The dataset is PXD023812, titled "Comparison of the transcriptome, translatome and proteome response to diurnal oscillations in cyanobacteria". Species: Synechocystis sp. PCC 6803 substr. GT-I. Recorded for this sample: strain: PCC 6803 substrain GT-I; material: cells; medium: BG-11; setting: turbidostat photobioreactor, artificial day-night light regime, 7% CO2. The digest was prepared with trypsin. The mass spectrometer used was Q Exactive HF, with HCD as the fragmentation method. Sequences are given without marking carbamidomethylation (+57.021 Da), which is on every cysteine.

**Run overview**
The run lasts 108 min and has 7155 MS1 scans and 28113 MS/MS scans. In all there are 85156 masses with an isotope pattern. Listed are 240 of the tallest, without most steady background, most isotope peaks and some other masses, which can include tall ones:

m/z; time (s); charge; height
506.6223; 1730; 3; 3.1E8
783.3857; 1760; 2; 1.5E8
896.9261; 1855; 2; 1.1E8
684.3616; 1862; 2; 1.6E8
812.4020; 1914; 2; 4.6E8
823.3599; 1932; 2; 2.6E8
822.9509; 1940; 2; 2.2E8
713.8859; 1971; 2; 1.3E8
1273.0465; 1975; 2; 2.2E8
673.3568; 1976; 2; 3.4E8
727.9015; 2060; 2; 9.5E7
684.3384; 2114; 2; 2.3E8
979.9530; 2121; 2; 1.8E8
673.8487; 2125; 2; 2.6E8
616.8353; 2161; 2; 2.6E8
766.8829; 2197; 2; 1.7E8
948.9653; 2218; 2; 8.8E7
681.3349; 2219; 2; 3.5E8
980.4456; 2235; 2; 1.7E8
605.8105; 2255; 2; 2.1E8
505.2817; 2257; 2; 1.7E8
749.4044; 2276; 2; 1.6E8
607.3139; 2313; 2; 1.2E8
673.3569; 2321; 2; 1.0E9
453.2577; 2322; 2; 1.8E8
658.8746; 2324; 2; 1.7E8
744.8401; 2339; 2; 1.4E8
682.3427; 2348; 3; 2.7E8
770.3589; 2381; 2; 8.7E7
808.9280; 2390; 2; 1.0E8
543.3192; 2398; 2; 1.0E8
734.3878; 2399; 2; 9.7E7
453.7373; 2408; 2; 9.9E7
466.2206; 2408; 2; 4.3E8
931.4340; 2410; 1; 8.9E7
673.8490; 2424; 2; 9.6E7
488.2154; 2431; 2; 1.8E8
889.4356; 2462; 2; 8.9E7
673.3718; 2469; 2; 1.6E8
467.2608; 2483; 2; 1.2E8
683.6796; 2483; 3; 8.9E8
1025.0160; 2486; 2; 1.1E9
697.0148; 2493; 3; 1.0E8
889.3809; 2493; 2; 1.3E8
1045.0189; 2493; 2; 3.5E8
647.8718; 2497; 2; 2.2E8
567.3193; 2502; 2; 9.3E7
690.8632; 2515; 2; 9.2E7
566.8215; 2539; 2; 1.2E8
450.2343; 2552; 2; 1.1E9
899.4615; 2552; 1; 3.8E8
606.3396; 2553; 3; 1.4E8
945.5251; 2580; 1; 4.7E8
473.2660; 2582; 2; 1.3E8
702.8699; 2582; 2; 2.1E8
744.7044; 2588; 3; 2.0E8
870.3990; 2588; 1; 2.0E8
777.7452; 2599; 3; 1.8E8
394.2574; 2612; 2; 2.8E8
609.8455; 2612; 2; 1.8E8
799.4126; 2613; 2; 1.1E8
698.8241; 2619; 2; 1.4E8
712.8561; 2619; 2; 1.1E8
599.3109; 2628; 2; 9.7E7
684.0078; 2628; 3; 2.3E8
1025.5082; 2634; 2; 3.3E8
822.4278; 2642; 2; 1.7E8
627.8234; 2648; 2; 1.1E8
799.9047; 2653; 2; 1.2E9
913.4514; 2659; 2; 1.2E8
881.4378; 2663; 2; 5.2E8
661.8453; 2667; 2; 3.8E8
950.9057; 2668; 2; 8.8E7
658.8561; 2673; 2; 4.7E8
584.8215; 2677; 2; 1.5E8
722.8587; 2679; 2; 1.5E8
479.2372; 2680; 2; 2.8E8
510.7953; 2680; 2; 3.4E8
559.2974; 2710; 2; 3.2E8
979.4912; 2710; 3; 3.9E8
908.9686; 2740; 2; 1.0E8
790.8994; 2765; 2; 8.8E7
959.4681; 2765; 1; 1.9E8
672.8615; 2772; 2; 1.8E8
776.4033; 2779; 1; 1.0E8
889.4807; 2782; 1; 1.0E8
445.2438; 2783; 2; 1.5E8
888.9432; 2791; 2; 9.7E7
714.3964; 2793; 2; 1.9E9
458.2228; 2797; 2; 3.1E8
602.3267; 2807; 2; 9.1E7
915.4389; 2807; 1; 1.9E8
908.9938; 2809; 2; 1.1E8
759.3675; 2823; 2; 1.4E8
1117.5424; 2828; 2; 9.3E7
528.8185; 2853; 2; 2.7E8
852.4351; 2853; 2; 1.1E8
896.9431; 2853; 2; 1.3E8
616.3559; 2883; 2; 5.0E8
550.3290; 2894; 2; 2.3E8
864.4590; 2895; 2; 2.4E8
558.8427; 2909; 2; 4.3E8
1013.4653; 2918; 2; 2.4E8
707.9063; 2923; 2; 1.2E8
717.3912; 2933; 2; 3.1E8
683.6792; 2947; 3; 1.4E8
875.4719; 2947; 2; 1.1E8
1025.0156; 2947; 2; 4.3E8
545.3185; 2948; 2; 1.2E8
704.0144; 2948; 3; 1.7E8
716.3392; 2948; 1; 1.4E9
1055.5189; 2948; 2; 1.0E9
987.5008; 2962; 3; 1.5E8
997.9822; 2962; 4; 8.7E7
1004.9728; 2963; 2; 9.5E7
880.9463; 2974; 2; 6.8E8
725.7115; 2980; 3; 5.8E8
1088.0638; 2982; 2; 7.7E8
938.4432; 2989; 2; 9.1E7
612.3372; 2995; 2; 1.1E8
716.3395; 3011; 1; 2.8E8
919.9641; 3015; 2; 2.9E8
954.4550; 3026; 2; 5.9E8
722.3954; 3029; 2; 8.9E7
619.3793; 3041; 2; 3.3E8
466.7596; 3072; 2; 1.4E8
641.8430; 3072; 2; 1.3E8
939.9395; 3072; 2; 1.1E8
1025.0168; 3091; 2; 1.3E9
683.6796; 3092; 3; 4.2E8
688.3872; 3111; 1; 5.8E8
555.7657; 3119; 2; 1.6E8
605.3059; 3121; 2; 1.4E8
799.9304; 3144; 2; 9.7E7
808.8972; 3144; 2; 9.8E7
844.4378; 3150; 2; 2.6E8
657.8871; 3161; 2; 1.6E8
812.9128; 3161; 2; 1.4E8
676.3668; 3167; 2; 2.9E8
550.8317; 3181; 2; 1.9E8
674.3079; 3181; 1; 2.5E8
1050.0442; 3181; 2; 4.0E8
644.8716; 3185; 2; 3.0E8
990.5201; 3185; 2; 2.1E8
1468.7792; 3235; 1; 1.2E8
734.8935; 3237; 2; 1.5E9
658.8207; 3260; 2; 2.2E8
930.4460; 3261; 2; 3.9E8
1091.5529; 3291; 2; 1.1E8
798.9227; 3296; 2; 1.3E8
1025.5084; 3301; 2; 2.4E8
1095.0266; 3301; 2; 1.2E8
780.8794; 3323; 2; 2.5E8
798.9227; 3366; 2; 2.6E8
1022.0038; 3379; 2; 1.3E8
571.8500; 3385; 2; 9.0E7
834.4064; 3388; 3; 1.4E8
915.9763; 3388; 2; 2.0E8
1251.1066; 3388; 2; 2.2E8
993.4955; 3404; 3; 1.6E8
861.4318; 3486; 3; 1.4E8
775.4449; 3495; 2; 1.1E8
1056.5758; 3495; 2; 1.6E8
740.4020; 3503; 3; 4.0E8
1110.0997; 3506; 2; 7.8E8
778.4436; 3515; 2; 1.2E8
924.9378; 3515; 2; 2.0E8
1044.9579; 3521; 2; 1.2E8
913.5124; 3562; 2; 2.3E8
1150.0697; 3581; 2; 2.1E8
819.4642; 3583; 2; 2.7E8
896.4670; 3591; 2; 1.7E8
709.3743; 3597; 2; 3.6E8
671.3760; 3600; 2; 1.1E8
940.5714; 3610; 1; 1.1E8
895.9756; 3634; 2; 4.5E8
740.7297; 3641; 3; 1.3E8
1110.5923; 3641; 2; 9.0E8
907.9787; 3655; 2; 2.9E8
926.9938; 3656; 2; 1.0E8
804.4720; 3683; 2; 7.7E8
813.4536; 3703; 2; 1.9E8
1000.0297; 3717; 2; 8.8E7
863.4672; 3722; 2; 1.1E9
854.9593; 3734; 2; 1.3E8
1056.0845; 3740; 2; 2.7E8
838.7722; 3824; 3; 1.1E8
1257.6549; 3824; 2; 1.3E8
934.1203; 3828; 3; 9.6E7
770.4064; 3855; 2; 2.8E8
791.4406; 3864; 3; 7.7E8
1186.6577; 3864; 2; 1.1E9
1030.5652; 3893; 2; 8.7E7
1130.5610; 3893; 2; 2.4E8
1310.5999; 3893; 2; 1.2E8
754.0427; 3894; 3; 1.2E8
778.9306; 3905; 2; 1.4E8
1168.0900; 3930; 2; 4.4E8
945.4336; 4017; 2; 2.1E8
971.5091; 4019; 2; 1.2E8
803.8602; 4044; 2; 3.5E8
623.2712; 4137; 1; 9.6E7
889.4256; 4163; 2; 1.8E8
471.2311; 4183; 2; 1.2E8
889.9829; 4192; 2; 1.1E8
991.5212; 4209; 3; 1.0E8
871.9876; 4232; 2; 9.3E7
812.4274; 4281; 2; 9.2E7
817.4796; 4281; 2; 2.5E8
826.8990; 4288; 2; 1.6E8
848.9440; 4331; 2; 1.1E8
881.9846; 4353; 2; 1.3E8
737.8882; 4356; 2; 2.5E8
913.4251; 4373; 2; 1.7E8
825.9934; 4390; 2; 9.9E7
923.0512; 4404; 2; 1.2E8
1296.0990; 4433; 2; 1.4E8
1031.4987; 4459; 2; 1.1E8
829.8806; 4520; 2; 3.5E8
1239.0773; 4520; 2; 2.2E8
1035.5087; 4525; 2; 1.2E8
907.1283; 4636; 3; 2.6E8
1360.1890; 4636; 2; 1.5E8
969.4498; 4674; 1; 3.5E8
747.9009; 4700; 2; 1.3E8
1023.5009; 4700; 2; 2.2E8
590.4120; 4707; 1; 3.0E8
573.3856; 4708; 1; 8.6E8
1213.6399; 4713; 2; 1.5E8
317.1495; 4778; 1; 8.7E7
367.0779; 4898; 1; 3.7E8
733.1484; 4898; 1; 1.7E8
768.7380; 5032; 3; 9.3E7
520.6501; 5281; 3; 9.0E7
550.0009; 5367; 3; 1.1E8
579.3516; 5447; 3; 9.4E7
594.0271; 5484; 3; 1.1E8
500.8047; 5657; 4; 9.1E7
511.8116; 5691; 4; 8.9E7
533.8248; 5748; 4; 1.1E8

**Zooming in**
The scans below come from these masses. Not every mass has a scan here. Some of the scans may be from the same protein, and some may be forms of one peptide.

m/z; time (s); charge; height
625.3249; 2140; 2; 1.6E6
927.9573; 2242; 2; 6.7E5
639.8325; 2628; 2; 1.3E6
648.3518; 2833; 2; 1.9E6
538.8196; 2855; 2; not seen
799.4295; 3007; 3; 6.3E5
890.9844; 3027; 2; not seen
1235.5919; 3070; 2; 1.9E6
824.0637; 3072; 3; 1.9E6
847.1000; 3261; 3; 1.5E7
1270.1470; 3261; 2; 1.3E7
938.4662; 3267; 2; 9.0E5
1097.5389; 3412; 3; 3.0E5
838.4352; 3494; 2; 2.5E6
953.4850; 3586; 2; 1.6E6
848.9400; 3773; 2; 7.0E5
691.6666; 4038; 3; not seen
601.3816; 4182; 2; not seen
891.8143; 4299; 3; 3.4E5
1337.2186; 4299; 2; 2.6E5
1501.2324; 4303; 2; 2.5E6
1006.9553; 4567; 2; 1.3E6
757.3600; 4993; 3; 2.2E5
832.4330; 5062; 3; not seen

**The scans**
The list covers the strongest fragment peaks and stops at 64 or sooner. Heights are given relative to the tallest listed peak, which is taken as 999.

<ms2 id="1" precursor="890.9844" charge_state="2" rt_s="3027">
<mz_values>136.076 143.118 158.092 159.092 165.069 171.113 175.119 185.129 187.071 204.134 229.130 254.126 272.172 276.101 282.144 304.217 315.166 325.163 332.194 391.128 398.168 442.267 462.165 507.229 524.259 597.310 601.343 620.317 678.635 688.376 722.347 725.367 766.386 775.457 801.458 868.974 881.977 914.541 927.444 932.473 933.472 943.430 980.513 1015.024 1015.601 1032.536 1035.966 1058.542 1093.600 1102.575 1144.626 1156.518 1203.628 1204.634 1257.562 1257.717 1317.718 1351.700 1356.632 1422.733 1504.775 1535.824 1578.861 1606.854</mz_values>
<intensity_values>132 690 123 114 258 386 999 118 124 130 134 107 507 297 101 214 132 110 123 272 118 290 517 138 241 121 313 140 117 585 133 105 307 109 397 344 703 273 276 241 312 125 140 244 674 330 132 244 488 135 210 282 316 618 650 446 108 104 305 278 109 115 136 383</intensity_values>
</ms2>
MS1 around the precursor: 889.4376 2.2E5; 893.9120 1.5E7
Sequences that fit:
1. [Gln->pyro-Glu]-QAAGGRLETLISGGGALAR | 99%
Explained peaks: 175.12 (y1), 601.34 (y7), 688.38 (y8), 801.46 (y9), 914.54 (y10), 1015.60 (y11), 1144.63 (y12), 1257.72 (y13), 524.26 (b6), 766.39 (b8), 980.51 (b10), 1093.60 (b11), 1351.70 (b15), 1422.73 (b16), 1535.82 (b17), 1606.85 (b18), 158.09 (y1-NH3), 229.13 (y2-NH3), 507.23 (b6-NH3), 620.32 (b7-NH3), 1578.86 (a18), 881.98 (p-H2O²⁺), 185.13 (AL internal), 315.17 (ISGG internal)

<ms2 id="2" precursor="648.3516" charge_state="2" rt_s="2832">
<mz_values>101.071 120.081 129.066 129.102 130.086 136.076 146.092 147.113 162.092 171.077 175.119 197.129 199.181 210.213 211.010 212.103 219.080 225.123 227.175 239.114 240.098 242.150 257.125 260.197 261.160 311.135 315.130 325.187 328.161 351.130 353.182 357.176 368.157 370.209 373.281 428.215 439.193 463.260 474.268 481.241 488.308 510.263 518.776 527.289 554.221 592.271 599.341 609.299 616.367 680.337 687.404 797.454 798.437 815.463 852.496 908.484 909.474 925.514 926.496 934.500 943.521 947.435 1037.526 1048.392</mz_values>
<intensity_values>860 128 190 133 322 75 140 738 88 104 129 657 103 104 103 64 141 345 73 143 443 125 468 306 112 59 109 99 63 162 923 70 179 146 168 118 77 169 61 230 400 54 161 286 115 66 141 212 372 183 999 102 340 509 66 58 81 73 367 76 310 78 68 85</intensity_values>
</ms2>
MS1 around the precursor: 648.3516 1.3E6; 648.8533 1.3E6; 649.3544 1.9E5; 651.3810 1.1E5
Sequences that fit:
1. [Gln->pyro-Glu]-QIQQQAQDLIK | 99%
Explained peaks: 147.11 (y1), 260.20 (y2), 373.28 (y3), 488.31 (y4), 616.37 (y5), 687.40 (y6), 815.46 (y7), 943.52 (y8), 225.12 (b2), 353.18 (b3), 481.24 (b4), 609.30 (b5), 680.34 (b6), 129.10 (y1-H2O), 130.09 (y1-NH3), 599.34 (y5-NH3), 797.45 (y7-H2O), 798.44 (y7-NH3), 925.51 (y8-H2O), 926.50 (y8-NH3), 463.26 (y8-H2O²⁺), 527.29 (y9-H2O²⁺), 592.27 (b5-NH3), 197.13 (a2), 325.19 (a3), 199.18 (LI-CO internal), 227.18 (LI internal), 242.15 (IQ internal), 257.13 (QQ internal), 315.13 (AQD internal), 328.16 (QQA internal), 357.18 (QDL internal), 370.21 (IQQ internal), 428.22 (AQDL internal), 101.07 (imm(Q))

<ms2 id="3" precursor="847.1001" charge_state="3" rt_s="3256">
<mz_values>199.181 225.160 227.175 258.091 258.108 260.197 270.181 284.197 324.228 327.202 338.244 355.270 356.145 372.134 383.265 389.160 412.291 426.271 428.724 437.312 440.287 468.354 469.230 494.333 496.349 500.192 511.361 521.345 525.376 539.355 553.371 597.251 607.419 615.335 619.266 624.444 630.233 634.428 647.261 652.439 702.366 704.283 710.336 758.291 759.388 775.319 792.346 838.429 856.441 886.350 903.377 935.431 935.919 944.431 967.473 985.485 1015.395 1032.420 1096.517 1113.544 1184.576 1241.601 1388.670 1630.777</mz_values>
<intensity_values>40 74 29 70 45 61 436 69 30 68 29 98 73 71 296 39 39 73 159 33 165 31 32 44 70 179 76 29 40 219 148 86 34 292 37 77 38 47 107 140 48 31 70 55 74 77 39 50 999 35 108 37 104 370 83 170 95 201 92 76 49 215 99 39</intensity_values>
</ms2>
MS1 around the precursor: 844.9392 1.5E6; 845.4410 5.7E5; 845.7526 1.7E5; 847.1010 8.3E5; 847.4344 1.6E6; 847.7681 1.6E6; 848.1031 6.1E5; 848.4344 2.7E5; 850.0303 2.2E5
Sequences that fit:
1. GLVIIGVPCNQFGAQEPGSPEEIK | 99%
Explained peaks: 260.20 (y2), 615.34 (y5), 702.37 (y6), 759.39 (y7), 856.44 (y8), 428.72 (y8²⁺), 985.49 (y9), 1113.54 (y10), 1184.58 (y11), 1241.60 (y12), 1388.67 (y13), 1630.78 (y15), 944.43 (y17²⁺), 270.18 (b3), 383.27 (b4), 496.35 (b5), 553.37 (b6), 652.44 (b7), 838.43 (y8-H2O), 967.47 (y9-H2O), 1096.52 (y10-NH3), 935.43 (y17-H2O²⁺), 935.92 (y17-NH3²⁺), 634.43 (b7-H2O), 355.27 (a4), 468.35 (a5), 525.38 (a6), 624.44 (a7), 199.18 (II-CO internal), 227.18 (II internal), 258.09 (PC internal), 258.11 (QE internal), 284.20 (IIG internal), 356.15 (PEE internal), 372.13 (PCN internal), 469.23 (PEEI internal), 500.19 (PCNQ internal), 597.25 (PGSPEE internal), 647.26 (PCNQF internal), 704.28 (PCNQFG internal)

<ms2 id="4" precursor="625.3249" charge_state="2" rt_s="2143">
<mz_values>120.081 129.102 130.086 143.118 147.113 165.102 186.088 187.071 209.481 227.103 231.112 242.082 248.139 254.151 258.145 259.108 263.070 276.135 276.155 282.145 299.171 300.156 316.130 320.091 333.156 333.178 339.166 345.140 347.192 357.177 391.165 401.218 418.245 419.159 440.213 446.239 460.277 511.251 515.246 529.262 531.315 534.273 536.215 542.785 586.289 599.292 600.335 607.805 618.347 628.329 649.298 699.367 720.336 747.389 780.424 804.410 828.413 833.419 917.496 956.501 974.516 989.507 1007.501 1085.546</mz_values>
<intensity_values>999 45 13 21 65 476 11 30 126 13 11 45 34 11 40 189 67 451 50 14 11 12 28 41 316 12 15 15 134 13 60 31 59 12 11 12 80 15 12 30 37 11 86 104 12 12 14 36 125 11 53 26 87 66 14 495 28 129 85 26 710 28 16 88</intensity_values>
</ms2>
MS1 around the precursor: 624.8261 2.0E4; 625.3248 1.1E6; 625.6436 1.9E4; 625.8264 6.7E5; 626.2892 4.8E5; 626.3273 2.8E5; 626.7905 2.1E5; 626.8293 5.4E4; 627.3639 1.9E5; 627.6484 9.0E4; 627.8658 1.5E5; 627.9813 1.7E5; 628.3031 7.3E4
Sequences that fit:
1. FQGIGESALAEK | 99%
Explained peaks: 147.11 (y1), 276.16 (y2), 347.19 (y3), 460.28 (y4), 531.32 (y5), 618.35 (y6), 747.39 (y7), 804.41 (y8), 917.50 (y9), 974.52 (y10), 276.14 (b2), 333.16 (b3), 446.24 (b4), 129.10 (y1-H2O), 130.09 (y1-NH3), 258.15 (y2-H2O), 600.34 (y6-H2O), 542.79 (y11-H2O²⁺), 259.11 (b2-NH3), 316.13 (b3-NH3), 248.14 (a2), 418.25 (a4), 186.09 (QG internal), 187.07 (GE internal), 282.15 (IGE-H2O internal), 299.17 (QGI internal), 300.16 (IGE internal), 345.14 (GESA internal), 357.18 (GIGE internal), 120.08 (imm(F))

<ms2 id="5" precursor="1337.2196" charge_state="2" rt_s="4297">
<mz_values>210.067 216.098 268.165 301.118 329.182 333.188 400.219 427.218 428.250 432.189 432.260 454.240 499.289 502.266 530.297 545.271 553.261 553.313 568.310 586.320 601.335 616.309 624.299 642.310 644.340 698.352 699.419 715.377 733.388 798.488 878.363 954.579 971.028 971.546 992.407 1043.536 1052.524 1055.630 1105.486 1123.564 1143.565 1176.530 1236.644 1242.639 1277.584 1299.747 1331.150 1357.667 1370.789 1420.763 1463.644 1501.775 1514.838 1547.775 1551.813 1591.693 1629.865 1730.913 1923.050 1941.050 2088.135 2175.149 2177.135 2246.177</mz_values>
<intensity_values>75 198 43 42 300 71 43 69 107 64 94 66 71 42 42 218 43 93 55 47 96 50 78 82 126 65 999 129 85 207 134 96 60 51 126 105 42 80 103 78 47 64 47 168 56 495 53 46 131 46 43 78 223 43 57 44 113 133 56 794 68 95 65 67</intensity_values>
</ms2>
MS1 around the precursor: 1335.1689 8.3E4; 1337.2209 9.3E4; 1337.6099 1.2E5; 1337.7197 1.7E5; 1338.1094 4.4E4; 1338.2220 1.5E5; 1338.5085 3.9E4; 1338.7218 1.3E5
Sequences that fit:
1. TNLVASFPITDGSAPFTGVVPGLWVK | 99%
Explained peaks: 432.26 (y3), 699.42 (y6), 798.49 (y7), 954.58 (y9), 1055.63 (y10), 1299.75 (y12), 1370.79 (y13), 1514.84 (y15), 1629.87 (y16), 1730.91 (y17), 1941.05 (y19), 971.03 (y19²⁺), 2088.14 (y20), 2175.15 (y21), 2246.18 (y22), 216.10 (b2), 329.18 (b3), 428.25 (b4), 499.29 (b5), 586.32 (b6), 733.39 (b7), 1923.05 (y19-H2O), 568.31 (b6-H2O), 715.38 (b7-H2O), 1357.67 (b14-NH3), 268.17 (PGL internal), 427.22 (PITD internal), 502.27 (PFTGV internal), 553.31 (PGLWV internal), 601.34 (PFTGVV internal)

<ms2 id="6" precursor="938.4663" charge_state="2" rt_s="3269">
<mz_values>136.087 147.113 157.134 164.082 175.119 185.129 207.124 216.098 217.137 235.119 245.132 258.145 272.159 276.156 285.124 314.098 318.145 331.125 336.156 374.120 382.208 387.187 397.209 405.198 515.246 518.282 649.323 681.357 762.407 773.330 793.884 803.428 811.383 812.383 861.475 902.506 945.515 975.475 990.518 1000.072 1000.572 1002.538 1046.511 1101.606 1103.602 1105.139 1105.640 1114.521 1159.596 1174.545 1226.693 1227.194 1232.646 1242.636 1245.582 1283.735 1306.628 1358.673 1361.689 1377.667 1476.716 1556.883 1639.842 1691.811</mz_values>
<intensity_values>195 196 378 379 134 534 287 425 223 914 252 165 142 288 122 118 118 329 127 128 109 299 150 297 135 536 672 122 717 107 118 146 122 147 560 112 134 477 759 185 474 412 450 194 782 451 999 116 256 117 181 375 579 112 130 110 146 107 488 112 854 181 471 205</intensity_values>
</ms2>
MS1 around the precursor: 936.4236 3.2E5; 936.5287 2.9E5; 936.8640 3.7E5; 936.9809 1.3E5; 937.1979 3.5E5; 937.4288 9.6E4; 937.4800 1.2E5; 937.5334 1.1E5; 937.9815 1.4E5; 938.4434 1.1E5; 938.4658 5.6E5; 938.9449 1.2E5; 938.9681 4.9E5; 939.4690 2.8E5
Sequences that fit:
1. LASQDEELEVLMLEEK | 99%
Explained peaks: 147.11 (y1), 276.16 (y2), 405.20 (y3), 518.28 (y4), 649.32 (y5), 762.41 (y6), 861.48 (y7), 990.52 (y8), 1103.60 (y9), 1232.65 (y10), 1361.69 (y11), 1476.72 (y12), 1691.81 (y14), 185.13 (b2), 272.16 (b3), 515.25 (b5), 773.33 (b7), 1114.52 (b10), 258.15 (y2-H2O), 387.19 (y3-H2O), 793.88 (y13-H2O²⁺), 382.21 (b4-H2O), 157.13 (a2), 216.10 (SQ internal), 217.14 (LM-CO internal), 245.13 (LM internal), 331.13 (SQD internal), 374.12 (DEE internal)

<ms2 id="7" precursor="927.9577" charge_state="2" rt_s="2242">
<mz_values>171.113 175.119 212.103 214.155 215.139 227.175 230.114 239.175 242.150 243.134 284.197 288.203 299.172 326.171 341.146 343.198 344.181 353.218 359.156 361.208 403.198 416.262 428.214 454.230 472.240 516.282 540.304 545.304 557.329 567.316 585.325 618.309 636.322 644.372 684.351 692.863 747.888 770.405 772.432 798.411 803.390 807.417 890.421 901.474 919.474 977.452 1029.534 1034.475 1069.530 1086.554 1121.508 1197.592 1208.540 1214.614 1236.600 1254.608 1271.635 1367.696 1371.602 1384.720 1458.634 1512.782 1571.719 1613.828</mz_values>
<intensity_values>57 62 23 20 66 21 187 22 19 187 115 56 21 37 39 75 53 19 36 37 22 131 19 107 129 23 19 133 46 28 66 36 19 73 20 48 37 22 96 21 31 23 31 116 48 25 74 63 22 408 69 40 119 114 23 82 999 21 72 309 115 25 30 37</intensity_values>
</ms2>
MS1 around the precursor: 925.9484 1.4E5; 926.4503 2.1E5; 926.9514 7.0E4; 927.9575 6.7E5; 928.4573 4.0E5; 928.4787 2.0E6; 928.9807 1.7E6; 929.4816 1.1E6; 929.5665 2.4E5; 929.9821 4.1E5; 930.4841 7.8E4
Sequences that fit:
1. VALLSYSSGSSGQGADVEK | 99%
Explained peaks: 618.31 (y6), 803.39 (y8), 890.42 (y9), 977.45 (y10), 1034.48 (y11), 1121.51 (y12), 1208.54 (y13), 1371.60 (y14), 1458.63 (y15), 1571.72 (y16), 171.11 (b2), 284.20 (b3), 472.24 (y4-H2O)
Further peaks fit a co-eluting peptide: LETQIGQGQEQVEGALR (2+, m/z 928.48): 175.12 (y1), 243.13 (b2), 288.20 (y2), 344.18 (b3), 416.26 (y4), 545.30 (y5), 585.33 (b5), 644.37 (y6), 770.41 (b7), 772.43 (y7), 901.47 (y8), 1029.53 (y9), 1086.55 (y10), 1214.61 (y11), 1271.64 (y12), 1384.72 (y13), 1512.78 (y14), 1613.83 (y15)

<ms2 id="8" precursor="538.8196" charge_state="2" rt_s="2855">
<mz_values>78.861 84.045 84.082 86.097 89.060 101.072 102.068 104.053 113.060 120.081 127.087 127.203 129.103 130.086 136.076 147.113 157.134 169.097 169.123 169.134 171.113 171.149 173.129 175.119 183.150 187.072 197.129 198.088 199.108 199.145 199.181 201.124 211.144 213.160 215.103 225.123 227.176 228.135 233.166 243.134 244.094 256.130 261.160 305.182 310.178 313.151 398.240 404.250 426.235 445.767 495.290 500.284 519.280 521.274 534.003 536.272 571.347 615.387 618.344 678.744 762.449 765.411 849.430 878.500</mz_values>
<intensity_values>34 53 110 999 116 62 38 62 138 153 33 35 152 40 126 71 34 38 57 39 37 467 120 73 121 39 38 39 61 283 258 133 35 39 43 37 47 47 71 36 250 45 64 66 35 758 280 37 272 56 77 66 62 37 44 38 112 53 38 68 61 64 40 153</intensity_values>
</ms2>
Sequences that fit:
1. VVLFVN[Deamidated]VASK | 90%
Explained peaks: 147.11 (y1), 305.18 (y3), 404.25 (y4), 519.28 (y5), 618.34 (y6), 765.41 (y7), 878.50 (y8), 199.15 (b2), 129.10 (y1-H2O), 130.09 (y1-NH3), 171.15 (a2), 84.08 (imm(K-NH3)), 86.10 (imm(L/I)), 120.08 (imm(F))

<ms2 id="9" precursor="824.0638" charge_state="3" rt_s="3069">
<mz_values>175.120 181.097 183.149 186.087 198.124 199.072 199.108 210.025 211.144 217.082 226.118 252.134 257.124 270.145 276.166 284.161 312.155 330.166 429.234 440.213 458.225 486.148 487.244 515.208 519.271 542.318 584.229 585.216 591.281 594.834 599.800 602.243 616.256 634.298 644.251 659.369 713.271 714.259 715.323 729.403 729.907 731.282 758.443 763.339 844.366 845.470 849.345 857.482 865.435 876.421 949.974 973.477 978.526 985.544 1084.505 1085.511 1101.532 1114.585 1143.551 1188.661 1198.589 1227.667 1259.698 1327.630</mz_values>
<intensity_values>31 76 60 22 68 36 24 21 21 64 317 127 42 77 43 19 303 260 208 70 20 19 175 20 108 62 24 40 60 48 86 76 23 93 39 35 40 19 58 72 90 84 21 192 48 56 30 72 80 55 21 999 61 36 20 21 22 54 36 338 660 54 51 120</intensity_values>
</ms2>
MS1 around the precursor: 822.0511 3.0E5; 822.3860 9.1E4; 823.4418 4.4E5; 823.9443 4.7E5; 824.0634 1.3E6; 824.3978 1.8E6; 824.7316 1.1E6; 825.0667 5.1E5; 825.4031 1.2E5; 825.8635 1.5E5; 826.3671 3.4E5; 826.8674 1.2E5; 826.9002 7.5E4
Sequences that fit:
1. DTIVLSN[Deamidated]GENVEPQPIEDACLR | 80%
2. DTIVLSNGEN[Deamidated]VEPQPIEDACLR | 10%
Explained peaks under the best match: 175.12 (y1), 519.27 (y4), 634.30 (y5), 763.34 (y6), 876.42 (y7), 973.48 (y8), 487.24 (y8²⁺), 1101.53 (y9), 1198.59 (y10), 599.80 (y10²⁺), 1327.63 (y11), 217.08 (b2), 330.17 (b3), 429.23 (b4), 542.32 (b5), 1143.55 (b11), 1084.51 (y9-NH3), 591.28 (y10-NH3²⁺), 199.07 (b2-H2O), 312.16 (b3-H2O), 183.15 (PI-CO internal), 198.12 (PQ-CO internal), 211.14 (PI internal), 226.12 (PQ internal), 440.21 (NVEP internal), 1085.51 (y9-NH3 M+1)

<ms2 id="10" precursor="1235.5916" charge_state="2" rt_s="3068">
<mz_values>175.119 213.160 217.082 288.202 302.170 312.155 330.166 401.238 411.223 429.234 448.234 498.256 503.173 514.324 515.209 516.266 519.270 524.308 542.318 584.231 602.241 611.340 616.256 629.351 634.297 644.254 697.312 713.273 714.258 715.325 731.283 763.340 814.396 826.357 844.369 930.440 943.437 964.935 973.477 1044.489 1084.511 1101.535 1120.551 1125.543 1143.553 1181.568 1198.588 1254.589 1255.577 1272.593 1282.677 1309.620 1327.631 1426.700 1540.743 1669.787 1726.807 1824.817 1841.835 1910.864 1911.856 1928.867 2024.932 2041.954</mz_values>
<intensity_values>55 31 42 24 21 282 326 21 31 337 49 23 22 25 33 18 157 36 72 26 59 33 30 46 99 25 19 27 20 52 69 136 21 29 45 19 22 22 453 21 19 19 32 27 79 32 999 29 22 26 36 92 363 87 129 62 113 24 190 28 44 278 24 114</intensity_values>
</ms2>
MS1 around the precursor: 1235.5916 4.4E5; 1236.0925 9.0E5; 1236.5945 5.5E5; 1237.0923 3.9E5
Sequences that fit:
1. DTIVLSN[Deamidated]GENVEPQPIEDACLR | 99%
Explained peaks: 175.12 (y1), 288.20 (y2), 448.23 (y3), 519.27 (y4), 634.30 (y5), 763.34 (y6), 973.48 (y8), 1101.54 (y9), 1198.59 (y10), 1327.63 (y11), 1426.70 (y12), 1540.74 (y13), 1669.79 (y14), 1726.81 (y15), 1841.84 (y16), 1928.87 (y17), 964.94 (y17²⁺), 2041.95 (y18), 217.08 (b2), 330.17 (b3), 429.23 (b4), 542.32 (b5), 629.35 (b6), 930.44 (b9), 1044.49 (b10), 1143.55 (b11), 1272.59 (b12), 1084.51 (y9-NH3), 1181.57 (y10-NH3), 1309.62 (y11-H2O), 1824.82 (y16-NH3), 1910.86 (y17-H2O), 2024.93 (y18-NH3), 312.16 (b3-H2O), 411.22 (b4-H2O), 524.31 (b5-H2O), 611.34 (b6-H2O), 1125.54 (b11-H2O), 1254.59 (b12-H2O), 1255.58 (b12-NH3), 302.17 (a3), 401.24 (a4), 514.32 (a5), 213.16 (IV internal), 1911.86 (y17-H2O M+1)

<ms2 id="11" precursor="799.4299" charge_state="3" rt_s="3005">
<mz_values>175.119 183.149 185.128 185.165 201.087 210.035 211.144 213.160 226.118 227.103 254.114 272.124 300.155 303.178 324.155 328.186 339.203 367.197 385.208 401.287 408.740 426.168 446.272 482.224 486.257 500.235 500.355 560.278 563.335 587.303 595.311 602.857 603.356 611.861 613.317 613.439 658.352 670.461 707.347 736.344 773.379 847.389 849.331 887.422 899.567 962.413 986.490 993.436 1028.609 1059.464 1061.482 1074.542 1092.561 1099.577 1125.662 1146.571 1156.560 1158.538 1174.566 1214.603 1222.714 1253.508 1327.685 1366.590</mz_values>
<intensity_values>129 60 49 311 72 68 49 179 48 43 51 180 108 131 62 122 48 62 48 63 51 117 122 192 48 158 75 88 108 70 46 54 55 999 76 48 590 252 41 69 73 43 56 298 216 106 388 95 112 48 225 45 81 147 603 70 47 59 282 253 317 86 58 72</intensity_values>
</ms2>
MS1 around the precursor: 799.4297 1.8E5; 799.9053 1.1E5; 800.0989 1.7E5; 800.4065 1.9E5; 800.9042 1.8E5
Sequences that fit:
1. IVDMETKEDLPPETQGLVLIR | 99%
Explained peaks: 175.12 (y1), 401.29 (y3), 500.36 (y4), 613.44 (y5), 670.46 (y6), 899.57 (y8), 1028.61 (y9), 1125.66 (y10), 563.34 (y10²⁺), 1222.71 (y11), 611.86 (y11²⁺), 1092.56 (y19²⁺), 213.16 (b2), 328.19 (b3), 1061.48 (b9), 1174.57 (b10), 602.86 (y11-H2O²⁺), 1156.56 (b10-H2O), 185.17 (a2), 1146.57 (a10), 183.15 (LP-CO internal), 211.14 (LP internal), 227.10 (PE internal), 324.16 (PPE internal), 486.26 (KEDL internal), 603.36 (y11-H2O²⁺ M+1)

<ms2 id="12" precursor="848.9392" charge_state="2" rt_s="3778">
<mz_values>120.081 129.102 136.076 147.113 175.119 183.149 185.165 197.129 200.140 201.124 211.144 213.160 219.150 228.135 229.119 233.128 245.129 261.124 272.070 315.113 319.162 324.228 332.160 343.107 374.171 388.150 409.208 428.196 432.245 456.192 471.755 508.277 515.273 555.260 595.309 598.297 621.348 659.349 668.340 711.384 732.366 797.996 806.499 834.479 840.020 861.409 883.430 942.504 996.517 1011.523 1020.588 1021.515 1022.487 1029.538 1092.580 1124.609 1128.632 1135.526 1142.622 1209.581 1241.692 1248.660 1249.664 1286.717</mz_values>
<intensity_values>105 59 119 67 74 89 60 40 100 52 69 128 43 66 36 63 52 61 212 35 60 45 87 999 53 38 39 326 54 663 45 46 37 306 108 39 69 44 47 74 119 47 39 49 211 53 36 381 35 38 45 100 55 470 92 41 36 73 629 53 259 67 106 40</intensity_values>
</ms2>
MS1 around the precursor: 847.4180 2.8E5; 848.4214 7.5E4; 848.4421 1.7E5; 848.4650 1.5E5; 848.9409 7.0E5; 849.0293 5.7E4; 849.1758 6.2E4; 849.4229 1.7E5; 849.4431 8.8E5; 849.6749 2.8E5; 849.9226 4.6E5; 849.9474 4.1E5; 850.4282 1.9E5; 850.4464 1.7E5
Sequences that fit:
1. CQ[Ammonia-loss]ALVLSPLHYLGDK | 75%
Explained peaks: 147.11 (y1), 319.16 (y3), 432.25 (y4), 595.31 (y5), 732.37 (y6), 942.50 (y8), 471.76 (y8²⁺), 1029.54 (y9), 515.27 (y9²⁺), 1142.62 (y10), 1241.69 (y11), 621.35 (y11²⁺), 272.07 (b2), 343.11 (b3), 456.19 (b4), 555.26 (b5), 668.34 (b6), 129.10 (y1-H2O), 1011.52 (y9-H2O), 1124.61 (y10-H2O), 315.11 (a3), 428.20 (a4), 183.15 (PL-CO internal), 185.17 (LV-CO internal), 201.12 (LS internal), 211.14 (PL internal), 213.16 (LV internal), 136.08 (imm(Y))

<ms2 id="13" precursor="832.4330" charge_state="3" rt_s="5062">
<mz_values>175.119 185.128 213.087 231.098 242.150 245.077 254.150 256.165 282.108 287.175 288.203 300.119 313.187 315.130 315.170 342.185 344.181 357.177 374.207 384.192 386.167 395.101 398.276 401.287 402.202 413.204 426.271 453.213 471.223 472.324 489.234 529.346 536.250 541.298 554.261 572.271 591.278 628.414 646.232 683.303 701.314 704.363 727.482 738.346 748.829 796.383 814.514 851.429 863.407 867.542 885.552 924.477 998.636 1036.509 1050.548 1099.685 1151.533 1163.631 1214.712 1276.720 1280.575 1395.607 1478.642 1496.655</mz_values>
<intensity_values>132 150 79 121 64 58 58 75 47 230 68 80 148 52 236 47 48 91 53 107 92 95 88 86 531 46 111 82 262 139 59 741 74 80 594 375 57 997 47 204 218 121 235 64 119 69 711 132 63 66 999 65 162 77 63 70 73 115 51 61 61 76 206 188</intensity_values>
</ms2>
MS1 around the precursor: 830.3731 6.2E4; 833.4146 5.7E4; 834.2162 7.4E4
Sequences that fit:
1. AIAGLDYFGQDEDTIASVVGALLR at M+1 | 99%
Explained peaks: 175.12 (y1), 288.20 (y2), 401.29 (y3), 472.32 (y4), 529.35 (y5), 628.41 (y6), 727.48 (y7), 814.51 (y8), 885.55 (y9), 998.64 (y10), 1099.69 (y11), 1214.71 (y12), 185.13 (b2), 256.17 (b3), 313.19 (b4), 426.27 (b5), 541.30 (b6), 704.36 (b7), 851.43 (b8), 1036.51 (b10), 1151.53 (b11), 1280.58 (b12), 1395.61 (b13), 1496.66 (b14), 867.54 (y9-H2O), 1478.64 (b14-H2O), 398.28 (a5), 242.15 (IAG internal), 245.08 (DE internal), 357.18 (AGLD internal)

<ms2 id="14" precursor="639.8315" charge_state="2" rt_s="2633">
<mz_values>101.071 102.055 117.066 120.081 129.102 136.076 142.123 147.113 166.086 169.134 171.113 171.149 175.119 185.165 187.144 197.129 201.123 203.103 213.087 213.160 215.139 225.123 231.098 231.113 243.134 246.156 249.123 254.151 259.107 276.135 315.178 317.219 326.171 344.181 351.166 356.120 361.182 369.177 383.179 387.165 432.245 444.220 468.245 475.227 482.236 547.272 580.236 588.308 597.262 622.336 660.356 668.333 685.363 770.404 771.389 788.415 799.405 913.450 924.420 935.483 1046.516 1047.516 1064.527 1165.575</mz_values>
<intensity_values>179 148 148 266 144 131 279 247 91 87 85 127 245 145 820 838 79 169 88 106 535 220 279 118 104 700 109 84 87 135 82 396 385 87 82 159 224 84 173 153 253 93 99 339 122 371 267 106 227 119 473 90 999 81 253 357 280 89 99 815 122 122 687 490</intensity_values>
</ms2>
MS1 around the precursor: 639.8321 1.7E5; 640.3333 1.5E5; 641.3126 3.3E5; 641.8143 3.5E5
Sequences that fit:
1. ITEFQLDN[Deamidated]GLK | 99%
Explained peaks: 147.11 (y1), 317.22 (y3), 432.25 (y4), 547.27 (y5), 660.36 (y6), 788.42 (y7), 935.48 (y8), 468.25 (y8²⁺), 1064.53 (y9), 1165.58 (y10), 215.14 (b2), 344.18 (b3), 129.10 (y1-H2O), 770.40 (y7-H2O), 771.39 (y7-NH3), 1046.52 (y9-H2O), 197.13 (b2-H2O), 326.17 (b3-H2O), 187.14 (a2), 171.11 (GL internal), 203.10 (TE-CO internal), 213.09 (TE-H2O internal), 231.10 (TE internal), 276.14 (FQ internal), 101.07 (imm(Q)), 102.06 (imm(E)), 120.08 (imm(F)), 1047.52 (y9-H2O M+1)

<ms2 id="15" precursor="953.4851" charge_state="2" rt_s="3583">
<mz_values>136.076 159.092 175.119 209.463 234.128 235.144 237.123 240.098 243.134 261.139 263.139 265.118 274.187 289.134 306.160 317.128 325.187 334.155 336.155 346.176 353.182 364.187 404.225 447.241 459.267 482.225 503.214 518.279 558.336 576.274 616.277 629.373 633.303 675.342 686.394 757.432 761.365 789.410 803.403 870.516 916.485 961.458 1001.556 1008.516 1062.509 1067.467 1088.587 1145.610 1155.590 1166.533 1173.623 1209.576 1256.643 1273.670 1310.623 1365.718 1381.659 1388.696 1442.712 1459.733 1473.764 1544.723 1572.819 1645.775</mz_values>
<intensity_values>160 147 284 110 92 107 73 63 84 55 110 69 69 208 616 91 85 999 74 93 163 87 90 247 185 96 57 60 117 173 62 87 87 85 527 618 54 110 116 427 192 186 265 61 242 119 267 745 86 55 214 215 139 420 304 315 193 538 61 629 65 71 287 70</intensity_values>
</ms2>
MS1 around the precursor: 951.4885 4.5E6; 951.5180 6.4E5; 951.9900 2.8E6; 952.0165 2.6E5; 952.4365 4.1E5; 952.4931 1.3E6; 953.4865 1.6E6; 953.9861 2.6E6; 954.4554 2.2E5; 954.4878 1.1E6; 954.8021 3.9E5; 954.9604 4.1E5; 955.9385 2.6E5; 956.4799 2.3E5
Sequences that fit:
1. WFIADQGSMLAGAVNAVR | 99%
Explained peaks: 175.12 (y1), 274.19 (y2), 459.27 (y4), 558.34 (y5), 629.37 (y6), 686.39 (y7), 757.43 (y8), 870.52 (y9), 1001.56 (y10), 1088.59 (y11), 1145.61 (y12), 1273.67 (y13), 1388.70 (y14), 1459.73 (y15), 1572.82 (y16), 334.16 (b2), 447.24 (b3), 518.28 (b4), 633.30 (b5), 761.37 (b6), 1256.64 (y13-NH3), 1442.71 (y15-NH3), 1544.72 (b15-NH3), 306.16 (a2), 159.09 (imm(W))
Further peaks fit a co-eluting peptide: YVTYATFTGDASVLEDR (2+, m/z 954.46): 263.14 (b2), 364.19 (b3), 789.41 (y7), 961.46 (y9), 1062.51 (y10), 1209.58 (y11), 1310.62 (y12), 1381.66 (y13), 1645.78 (y15)

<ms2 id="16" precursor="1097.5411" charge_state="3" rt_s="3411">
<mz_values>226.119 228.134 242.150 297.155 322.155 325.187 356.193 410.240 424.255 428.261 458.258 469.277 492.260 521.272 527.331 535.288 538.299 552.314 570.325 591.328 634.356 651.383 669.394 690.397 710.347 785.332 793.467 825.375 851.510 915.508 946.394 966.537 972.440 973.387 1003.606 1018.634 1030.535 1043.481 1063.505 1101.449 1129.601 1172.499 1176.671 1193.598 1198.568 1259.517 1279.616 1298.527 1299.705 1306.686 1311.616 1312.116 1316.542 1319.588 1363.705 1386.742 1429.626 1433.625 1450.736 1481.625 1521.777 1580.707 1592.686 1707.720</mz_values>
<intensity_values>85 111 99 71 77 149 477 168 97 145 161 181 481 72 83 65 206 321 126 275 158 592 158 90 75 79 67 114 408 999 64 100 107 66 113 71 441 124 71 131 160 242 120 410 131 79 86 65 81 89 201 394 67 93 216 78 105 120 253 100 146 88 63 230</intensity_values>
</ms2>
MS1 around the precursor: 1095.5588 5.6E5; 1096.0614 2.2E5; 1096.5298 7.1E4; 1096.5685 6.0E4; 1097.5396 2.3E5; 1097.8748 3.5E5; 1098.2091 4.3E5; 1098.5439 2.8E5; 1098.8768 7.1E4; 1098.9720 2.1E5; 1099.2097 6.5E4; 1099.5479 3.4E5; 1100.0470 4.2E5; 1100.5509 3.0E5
Sequences that fit:
1. NLQITVPEPSASSEGMQASGLYDPQVVGLM[Oxidation]R | 99%
Explained peaks: 322.16 (y2), 492.26 (y4), 591.33 (y5), 690.40 (y6), 915.51 (y8), 458.26 (y8²⁺), 1030.54 (y9), 1193.60 (y10), 1306.69 (y11), 1363.71 (y12), 1450.74 (y13), 1521.78 (y14), 1198.57 (y23²⁺), 1311.62 (y25²⁺), 228.13 (b2), 356.19 (b3), 469.28 (b4), 570.33 (b5), 669.39 (b6), 428.26 (y4-CH4SO), 527.33 (y5-CH4SO), 851.51 (y8-CH4SO), 966.54 (y9-CH4SO), 1129.60 (y10-CH4SO), 1299.71 (y12-CH4SO), 1386.74 (y13-CH4SO), 1279.62 (y25-CH4SO²⁺), 552.31 (b5-H2O), 651.38 (b6-H2O), 226.12 (PQ internal), 242.15 (LQ internal), 325.19 (PQV internal), 424.26 (PQVV internal), 1312.12 (y25²⁺ M+1)

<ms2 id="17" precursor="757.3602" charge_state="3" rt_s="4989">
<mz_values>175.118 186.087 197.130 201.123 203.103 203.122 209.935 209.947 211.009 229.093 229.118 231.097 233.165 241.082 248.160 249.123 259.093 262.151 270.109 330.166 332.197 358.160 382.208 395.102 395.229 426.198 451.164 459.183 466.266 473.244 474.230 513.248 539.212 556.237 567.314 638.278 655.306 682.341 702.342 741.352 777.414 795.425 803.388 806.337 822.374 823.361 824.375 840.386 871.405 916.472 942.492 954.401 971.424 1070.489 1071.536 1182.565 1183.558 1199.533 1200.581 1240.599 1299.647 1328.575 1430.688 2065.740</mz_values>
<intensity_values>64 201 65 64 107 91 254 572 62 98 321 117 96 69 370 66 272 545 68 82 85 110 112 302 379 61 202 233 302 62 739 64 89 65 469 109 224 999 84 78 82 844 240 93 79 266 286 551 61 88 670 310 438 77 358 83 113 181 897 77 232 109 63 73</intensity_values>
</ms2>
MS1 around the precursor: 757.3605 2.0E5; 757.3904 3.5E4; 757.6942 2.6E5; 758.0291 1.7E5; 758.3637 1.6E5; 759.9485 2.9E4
Sequences that fit:
1. TENNPVGQMVEEFLDTAFTK | 99%
Explained peaks: 248.16 (y2), 395.23 (y3), 466.27 (y4), 567.31 (y5), 682.34 (y6), 795.43 (y7), 942.49 (y8), 1071.54 (y9), 1200.58 (y10), 1299.65 (y11), 1430.69 (y12), 231.10 (b2), 459.18 (b4), 556.24 (b5), 655.31 (b6), 840.39 (b8), 971.42 (b9), 1070.49 (b10), 1199.53 (b11), 1328.58 (b12), 777.41 (y7-H2O), 1182.57 (y10-H2O), 1183.56 (y10-NH3), 539.21 (b5-NH3), 638.28 (b6-NH3), 822.37 (b8-H2O), 823.36 (b8-NH3), 954.40 (b9-NH3), 203.10 (a2), 186.09 (GQ internal), 197.13 (PV internal), 201.12 (VE-CO internal), 229.09 (NN internal), 229.12 (VE internal), 241.08 (EE-H2O internal), 249.12 (FT internal), 259.09 (EE internal), 330.17 (LDT internal), 358.16 (VEE internal), 382.21 (PVGQ internal), 513.25 (PVGQM internal)

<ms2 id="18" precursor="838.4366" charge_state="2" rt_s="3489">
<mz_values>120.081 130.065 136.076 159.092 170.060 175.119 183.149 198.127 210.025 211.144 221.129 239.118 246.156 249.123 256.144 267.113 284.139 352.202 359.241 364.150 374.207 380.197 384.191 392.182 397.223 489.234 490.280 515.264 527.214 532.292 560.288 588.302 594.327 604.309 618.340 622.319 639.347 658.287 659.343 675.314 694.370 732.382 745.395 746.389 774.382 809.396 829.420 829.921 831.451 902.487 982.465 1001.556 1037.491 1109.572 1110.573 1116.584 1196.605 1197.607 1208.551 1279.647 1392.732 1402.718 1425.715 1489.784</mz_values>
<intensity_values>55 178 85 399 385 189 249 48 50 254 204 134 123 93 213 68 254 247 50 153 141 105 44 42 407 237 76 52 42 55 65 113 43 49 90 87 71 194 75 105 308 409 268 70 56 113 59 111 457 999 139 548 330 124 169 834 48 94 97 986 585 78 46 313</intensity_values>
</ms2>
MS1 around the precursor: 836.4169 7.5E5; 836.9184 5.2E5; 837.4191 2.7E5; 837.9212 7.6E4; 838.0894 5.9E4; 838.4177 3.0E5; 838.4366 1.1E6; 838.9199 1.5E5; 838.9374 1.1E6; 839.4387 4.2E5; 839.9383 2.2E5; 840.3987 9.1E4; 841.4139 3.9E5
Sequences that fit:
1. WPLYDVAVNQMIAR | 99%
Explained peaks: 175.12 (y1), 246.16 (y2), 359.24 (y3), 490.28 (y4), 618.34 (y5), 732.38 (y6), 831.45 (y7), 902.49 (y8), 1001.56 (y9), 1116.58 (y10), 1279.65 (y11), 1392.73 (y12), 1489.78 (y13), 745.40 (y13²⁺), 284.14 (b2), 397.22 (b3), 560.29 (b4), 675.31 (b5), 774.38 (b6), 256.14 (a2), 532.29 (a4), 746.39 (a6), 829.92 (p-NH3²⁺), 183.15 (PL-CO internal), 211.14 (PL internal), 374.21 (PLY internal), 392.18 (LYD internal), 489.23 (PLYD internal), 588.30 (PLYDV internal), 659.34 (PLYDVA internal), 136.08 (imm(Y)), 159.09 (imm(W))

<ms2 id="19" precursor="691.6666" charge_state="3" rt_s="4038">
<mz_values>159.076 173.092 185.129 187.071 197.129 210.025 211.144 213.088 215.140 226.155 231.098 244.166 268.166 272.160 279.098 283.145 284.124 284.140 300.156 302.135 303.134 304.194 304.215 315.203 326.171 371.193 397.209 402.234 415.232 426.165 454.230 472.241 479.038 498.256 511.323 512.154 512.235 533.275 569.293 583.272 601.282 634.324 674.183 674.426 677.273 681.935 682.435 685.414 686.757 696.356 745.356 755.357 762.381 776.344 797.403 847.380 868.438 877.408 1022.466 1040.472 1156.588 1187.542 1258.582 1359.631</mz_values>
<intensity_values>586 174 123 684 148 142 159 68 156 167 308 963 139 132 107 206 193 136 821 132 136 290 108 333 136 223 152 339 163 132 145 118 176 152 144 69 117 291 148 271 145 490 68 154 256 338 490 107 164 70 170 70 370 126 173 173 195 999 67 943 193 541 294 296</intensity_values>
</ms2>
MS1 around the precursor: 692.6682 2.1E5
Sequences that fit:
1. DALATEITAFYDQTMSAPK | 99%
Explained peaks: 244.17 (y2), 315.20 (y3), 402.23 (y4), 533.28 (y5), 634.32 (y6), 762.38 (y7), 877.41 (y8), 1040.47 (y9), 1187.54 (y10), 1258.58 (y11), 1359.63 (y12), 187.07 (b2), 300.16 (b3), 371.19 (b4), 472.24 (b5), 601.28 (b6), 226.16 (y2-H2O), 745.36 (y7-NH3), 1022.47 (y9-H2O), 454.23 (b5-H2O), 583.27 (b6-H2O), 696.36 (b7-H2O), 797.40 (b8-H2O), 868.44 (b9-H2O), 159.08 (a2), 272.16 (a3), 173.09 (AT internal), 185.13 (AL internal), 197.13 (IT-H2O internal), 213.09 (TE-H2O internal), 215.14 (IT internal), 231.10 (TE internal), 279.10 (YD internal), 284.12 (ATE-H2O internal), 302.14 (ATE internal), 426.17 (FYD internal)

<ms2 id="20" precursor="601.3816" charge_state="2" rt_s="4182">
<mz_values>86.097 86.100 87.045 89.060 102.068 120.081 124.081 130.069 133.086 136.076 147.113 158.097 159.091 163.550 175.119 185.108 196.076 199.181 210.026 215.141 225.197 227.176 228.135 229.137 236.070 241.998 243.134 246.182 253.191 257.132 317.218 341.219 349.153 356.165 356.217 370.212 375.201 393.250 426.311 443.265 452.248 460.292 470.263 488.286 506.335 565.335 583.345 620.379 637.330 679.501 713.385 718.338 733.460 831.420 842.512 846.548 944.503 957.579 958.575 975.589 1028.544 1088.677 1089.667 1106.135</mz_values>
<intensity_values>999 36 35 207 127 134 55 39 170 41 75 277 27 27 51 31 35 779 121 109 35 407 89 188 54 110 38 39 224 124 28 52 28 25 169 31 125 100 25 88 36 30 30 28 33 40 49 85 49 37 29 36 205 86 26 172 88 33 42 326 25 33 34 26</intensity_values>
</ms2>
Sequences that fit:
1. LLEIINLFVK | 99%
Explained peaks: 147.11 (y1), 246.18 (y2), 393.25 (y3), 506.34 (y4), 620.38 (y5), 733.46 (y6), 846.55 (y7), 975.59 (y8), 1088.68 (y9), 227.18 (b2), 356.22 (b3), 957.58 (y8-H2O), 199.18 (a2), 215.14 (LE-CO internal), 228.14 (IN internal), 243.13 (LE internal), 341.22 (IIN internal), 375.20 (NLF internal), 470.26 (EIIN internal), 488.29 (INLF internal), 86.10 (imm(L/I)), 120.08 (imm(F))

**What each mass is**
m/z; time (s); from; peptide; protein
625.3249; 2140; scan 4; FQGIGESALAEK; slr0427
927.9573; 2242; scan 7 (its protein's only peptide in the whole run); VALLSYSSGSSGQGADVEK; pta (rests on one peptide)
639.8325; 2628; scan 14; ITEFQLDN[Deamidated]GLK; pqqE
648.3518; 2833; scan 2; [Gln->pyro-Glu]-QIQQQAQDLIK; pqqE
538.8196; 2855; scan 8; VVLFVN[Deamidated]VASK; gpx2
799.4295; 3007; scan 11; IVDMETKEDLPPETQGLVLIR; Long-chain-fatty-acid CoA ligase (P73004)
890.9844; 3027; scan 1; [Gln->pyro-Glu]-QAAGGRLETLISGGGALAR; Long-chain-fatty-acid CoA ligase (P73004)
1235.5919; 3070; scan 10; DTIVLSN[Deamidated]GENVEPQPIEDACLR; Long-chain-fatty-acid CoA ligase (P73004)
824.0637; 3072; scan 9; DTIVLSN[Deamidated]GENVEPQPIEDACLR (uncertain); Long-chain-fatty-acid CoA ligase (P73004)
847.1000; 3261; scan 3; GLVIIGVPCNQFGAQEPGSPEEIK; gpx2
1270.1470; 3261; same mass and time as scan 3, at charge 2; GLVIIGVPCNQFGAQEPGSPEEIK; gpx2
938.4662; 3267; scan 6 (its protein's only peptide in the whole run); LASQDEELEVLMLEEK; kaiC2 (rests on one peptide)
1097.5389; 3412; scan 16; NLQITVPEPSASSEGMQASGLYDPQVVGLM[Oxidation]R; Long-chain-fatty-acid CoA ligase (P73004)
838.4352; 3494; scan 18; WPLYDVAVNQMIAR; Slr1363 protein (P73537)
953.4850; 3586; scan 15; WFIADQGSMLAGAVNAVR; Long-chain-fatty-acid CoA ligase (P73004)
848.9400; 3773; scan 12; CQ[Ammonia-loss]ALVLSPLHYLGDK (uncertain); Long-chain-fatty-acid CoA ligase (P73004), if the peptide is right
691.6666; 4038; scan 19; DALATEITAFYDQTMSAPK; Sll1268 protein (P73549)
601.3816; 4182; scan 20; LLEIINLFVK; histidine kinase (P74139)
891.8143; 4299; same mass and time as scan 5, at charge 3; TNLVASFPITDGSAPFTGVVPGLWVK; Sll1268 protein (P73549)
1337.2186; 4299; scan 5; TNLVASFPITDGSAPFTGVVPGLWVK; Sll1268 protein (P73549)
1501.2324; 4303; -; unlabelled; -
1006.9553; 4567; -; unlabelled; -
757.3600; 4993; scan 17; TENNPVGQMVEEFLDTAFTK; pqqE
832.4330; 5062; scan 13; AIAGLDYFGQDEDTIASVVGALLR at M+1; slr0427

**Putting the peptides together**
- Scans 1, 9, 10, 11, 15 and 16: 5 peptides of Long-chain-fatty-acid CoA ligase (slr1609, P73004). These scans cover residues 138-155, 415-433, 483-503, 550-571 and 607-637 of its 696 residues. Scan 12 may belong here too.
- Scans 2, 14 and 17: 3 peptides of Protease (pqqE, P74305). These scans cover residues 59-69, 159-169 and 239-258 of its 524 residues.
- Scans 3 and 8: 2 peptides of Hydroperoxy fatty acid reductase Gpx2 (gpx2, P73824). These scans cover residues 24-33 and 54-77 of its 154 residues.
- Scans 4 and 13: 2 peptides of CinA-like protein (slr0427, Q55760). These scans cover residues 186-197 and 245-268 of its 416 residues.
- Scans 5 and 19: 2 peptides of Sll1268 protein (sll1268, P73549). These scans cover residues 140-158 and 206-231 of its 517 residues.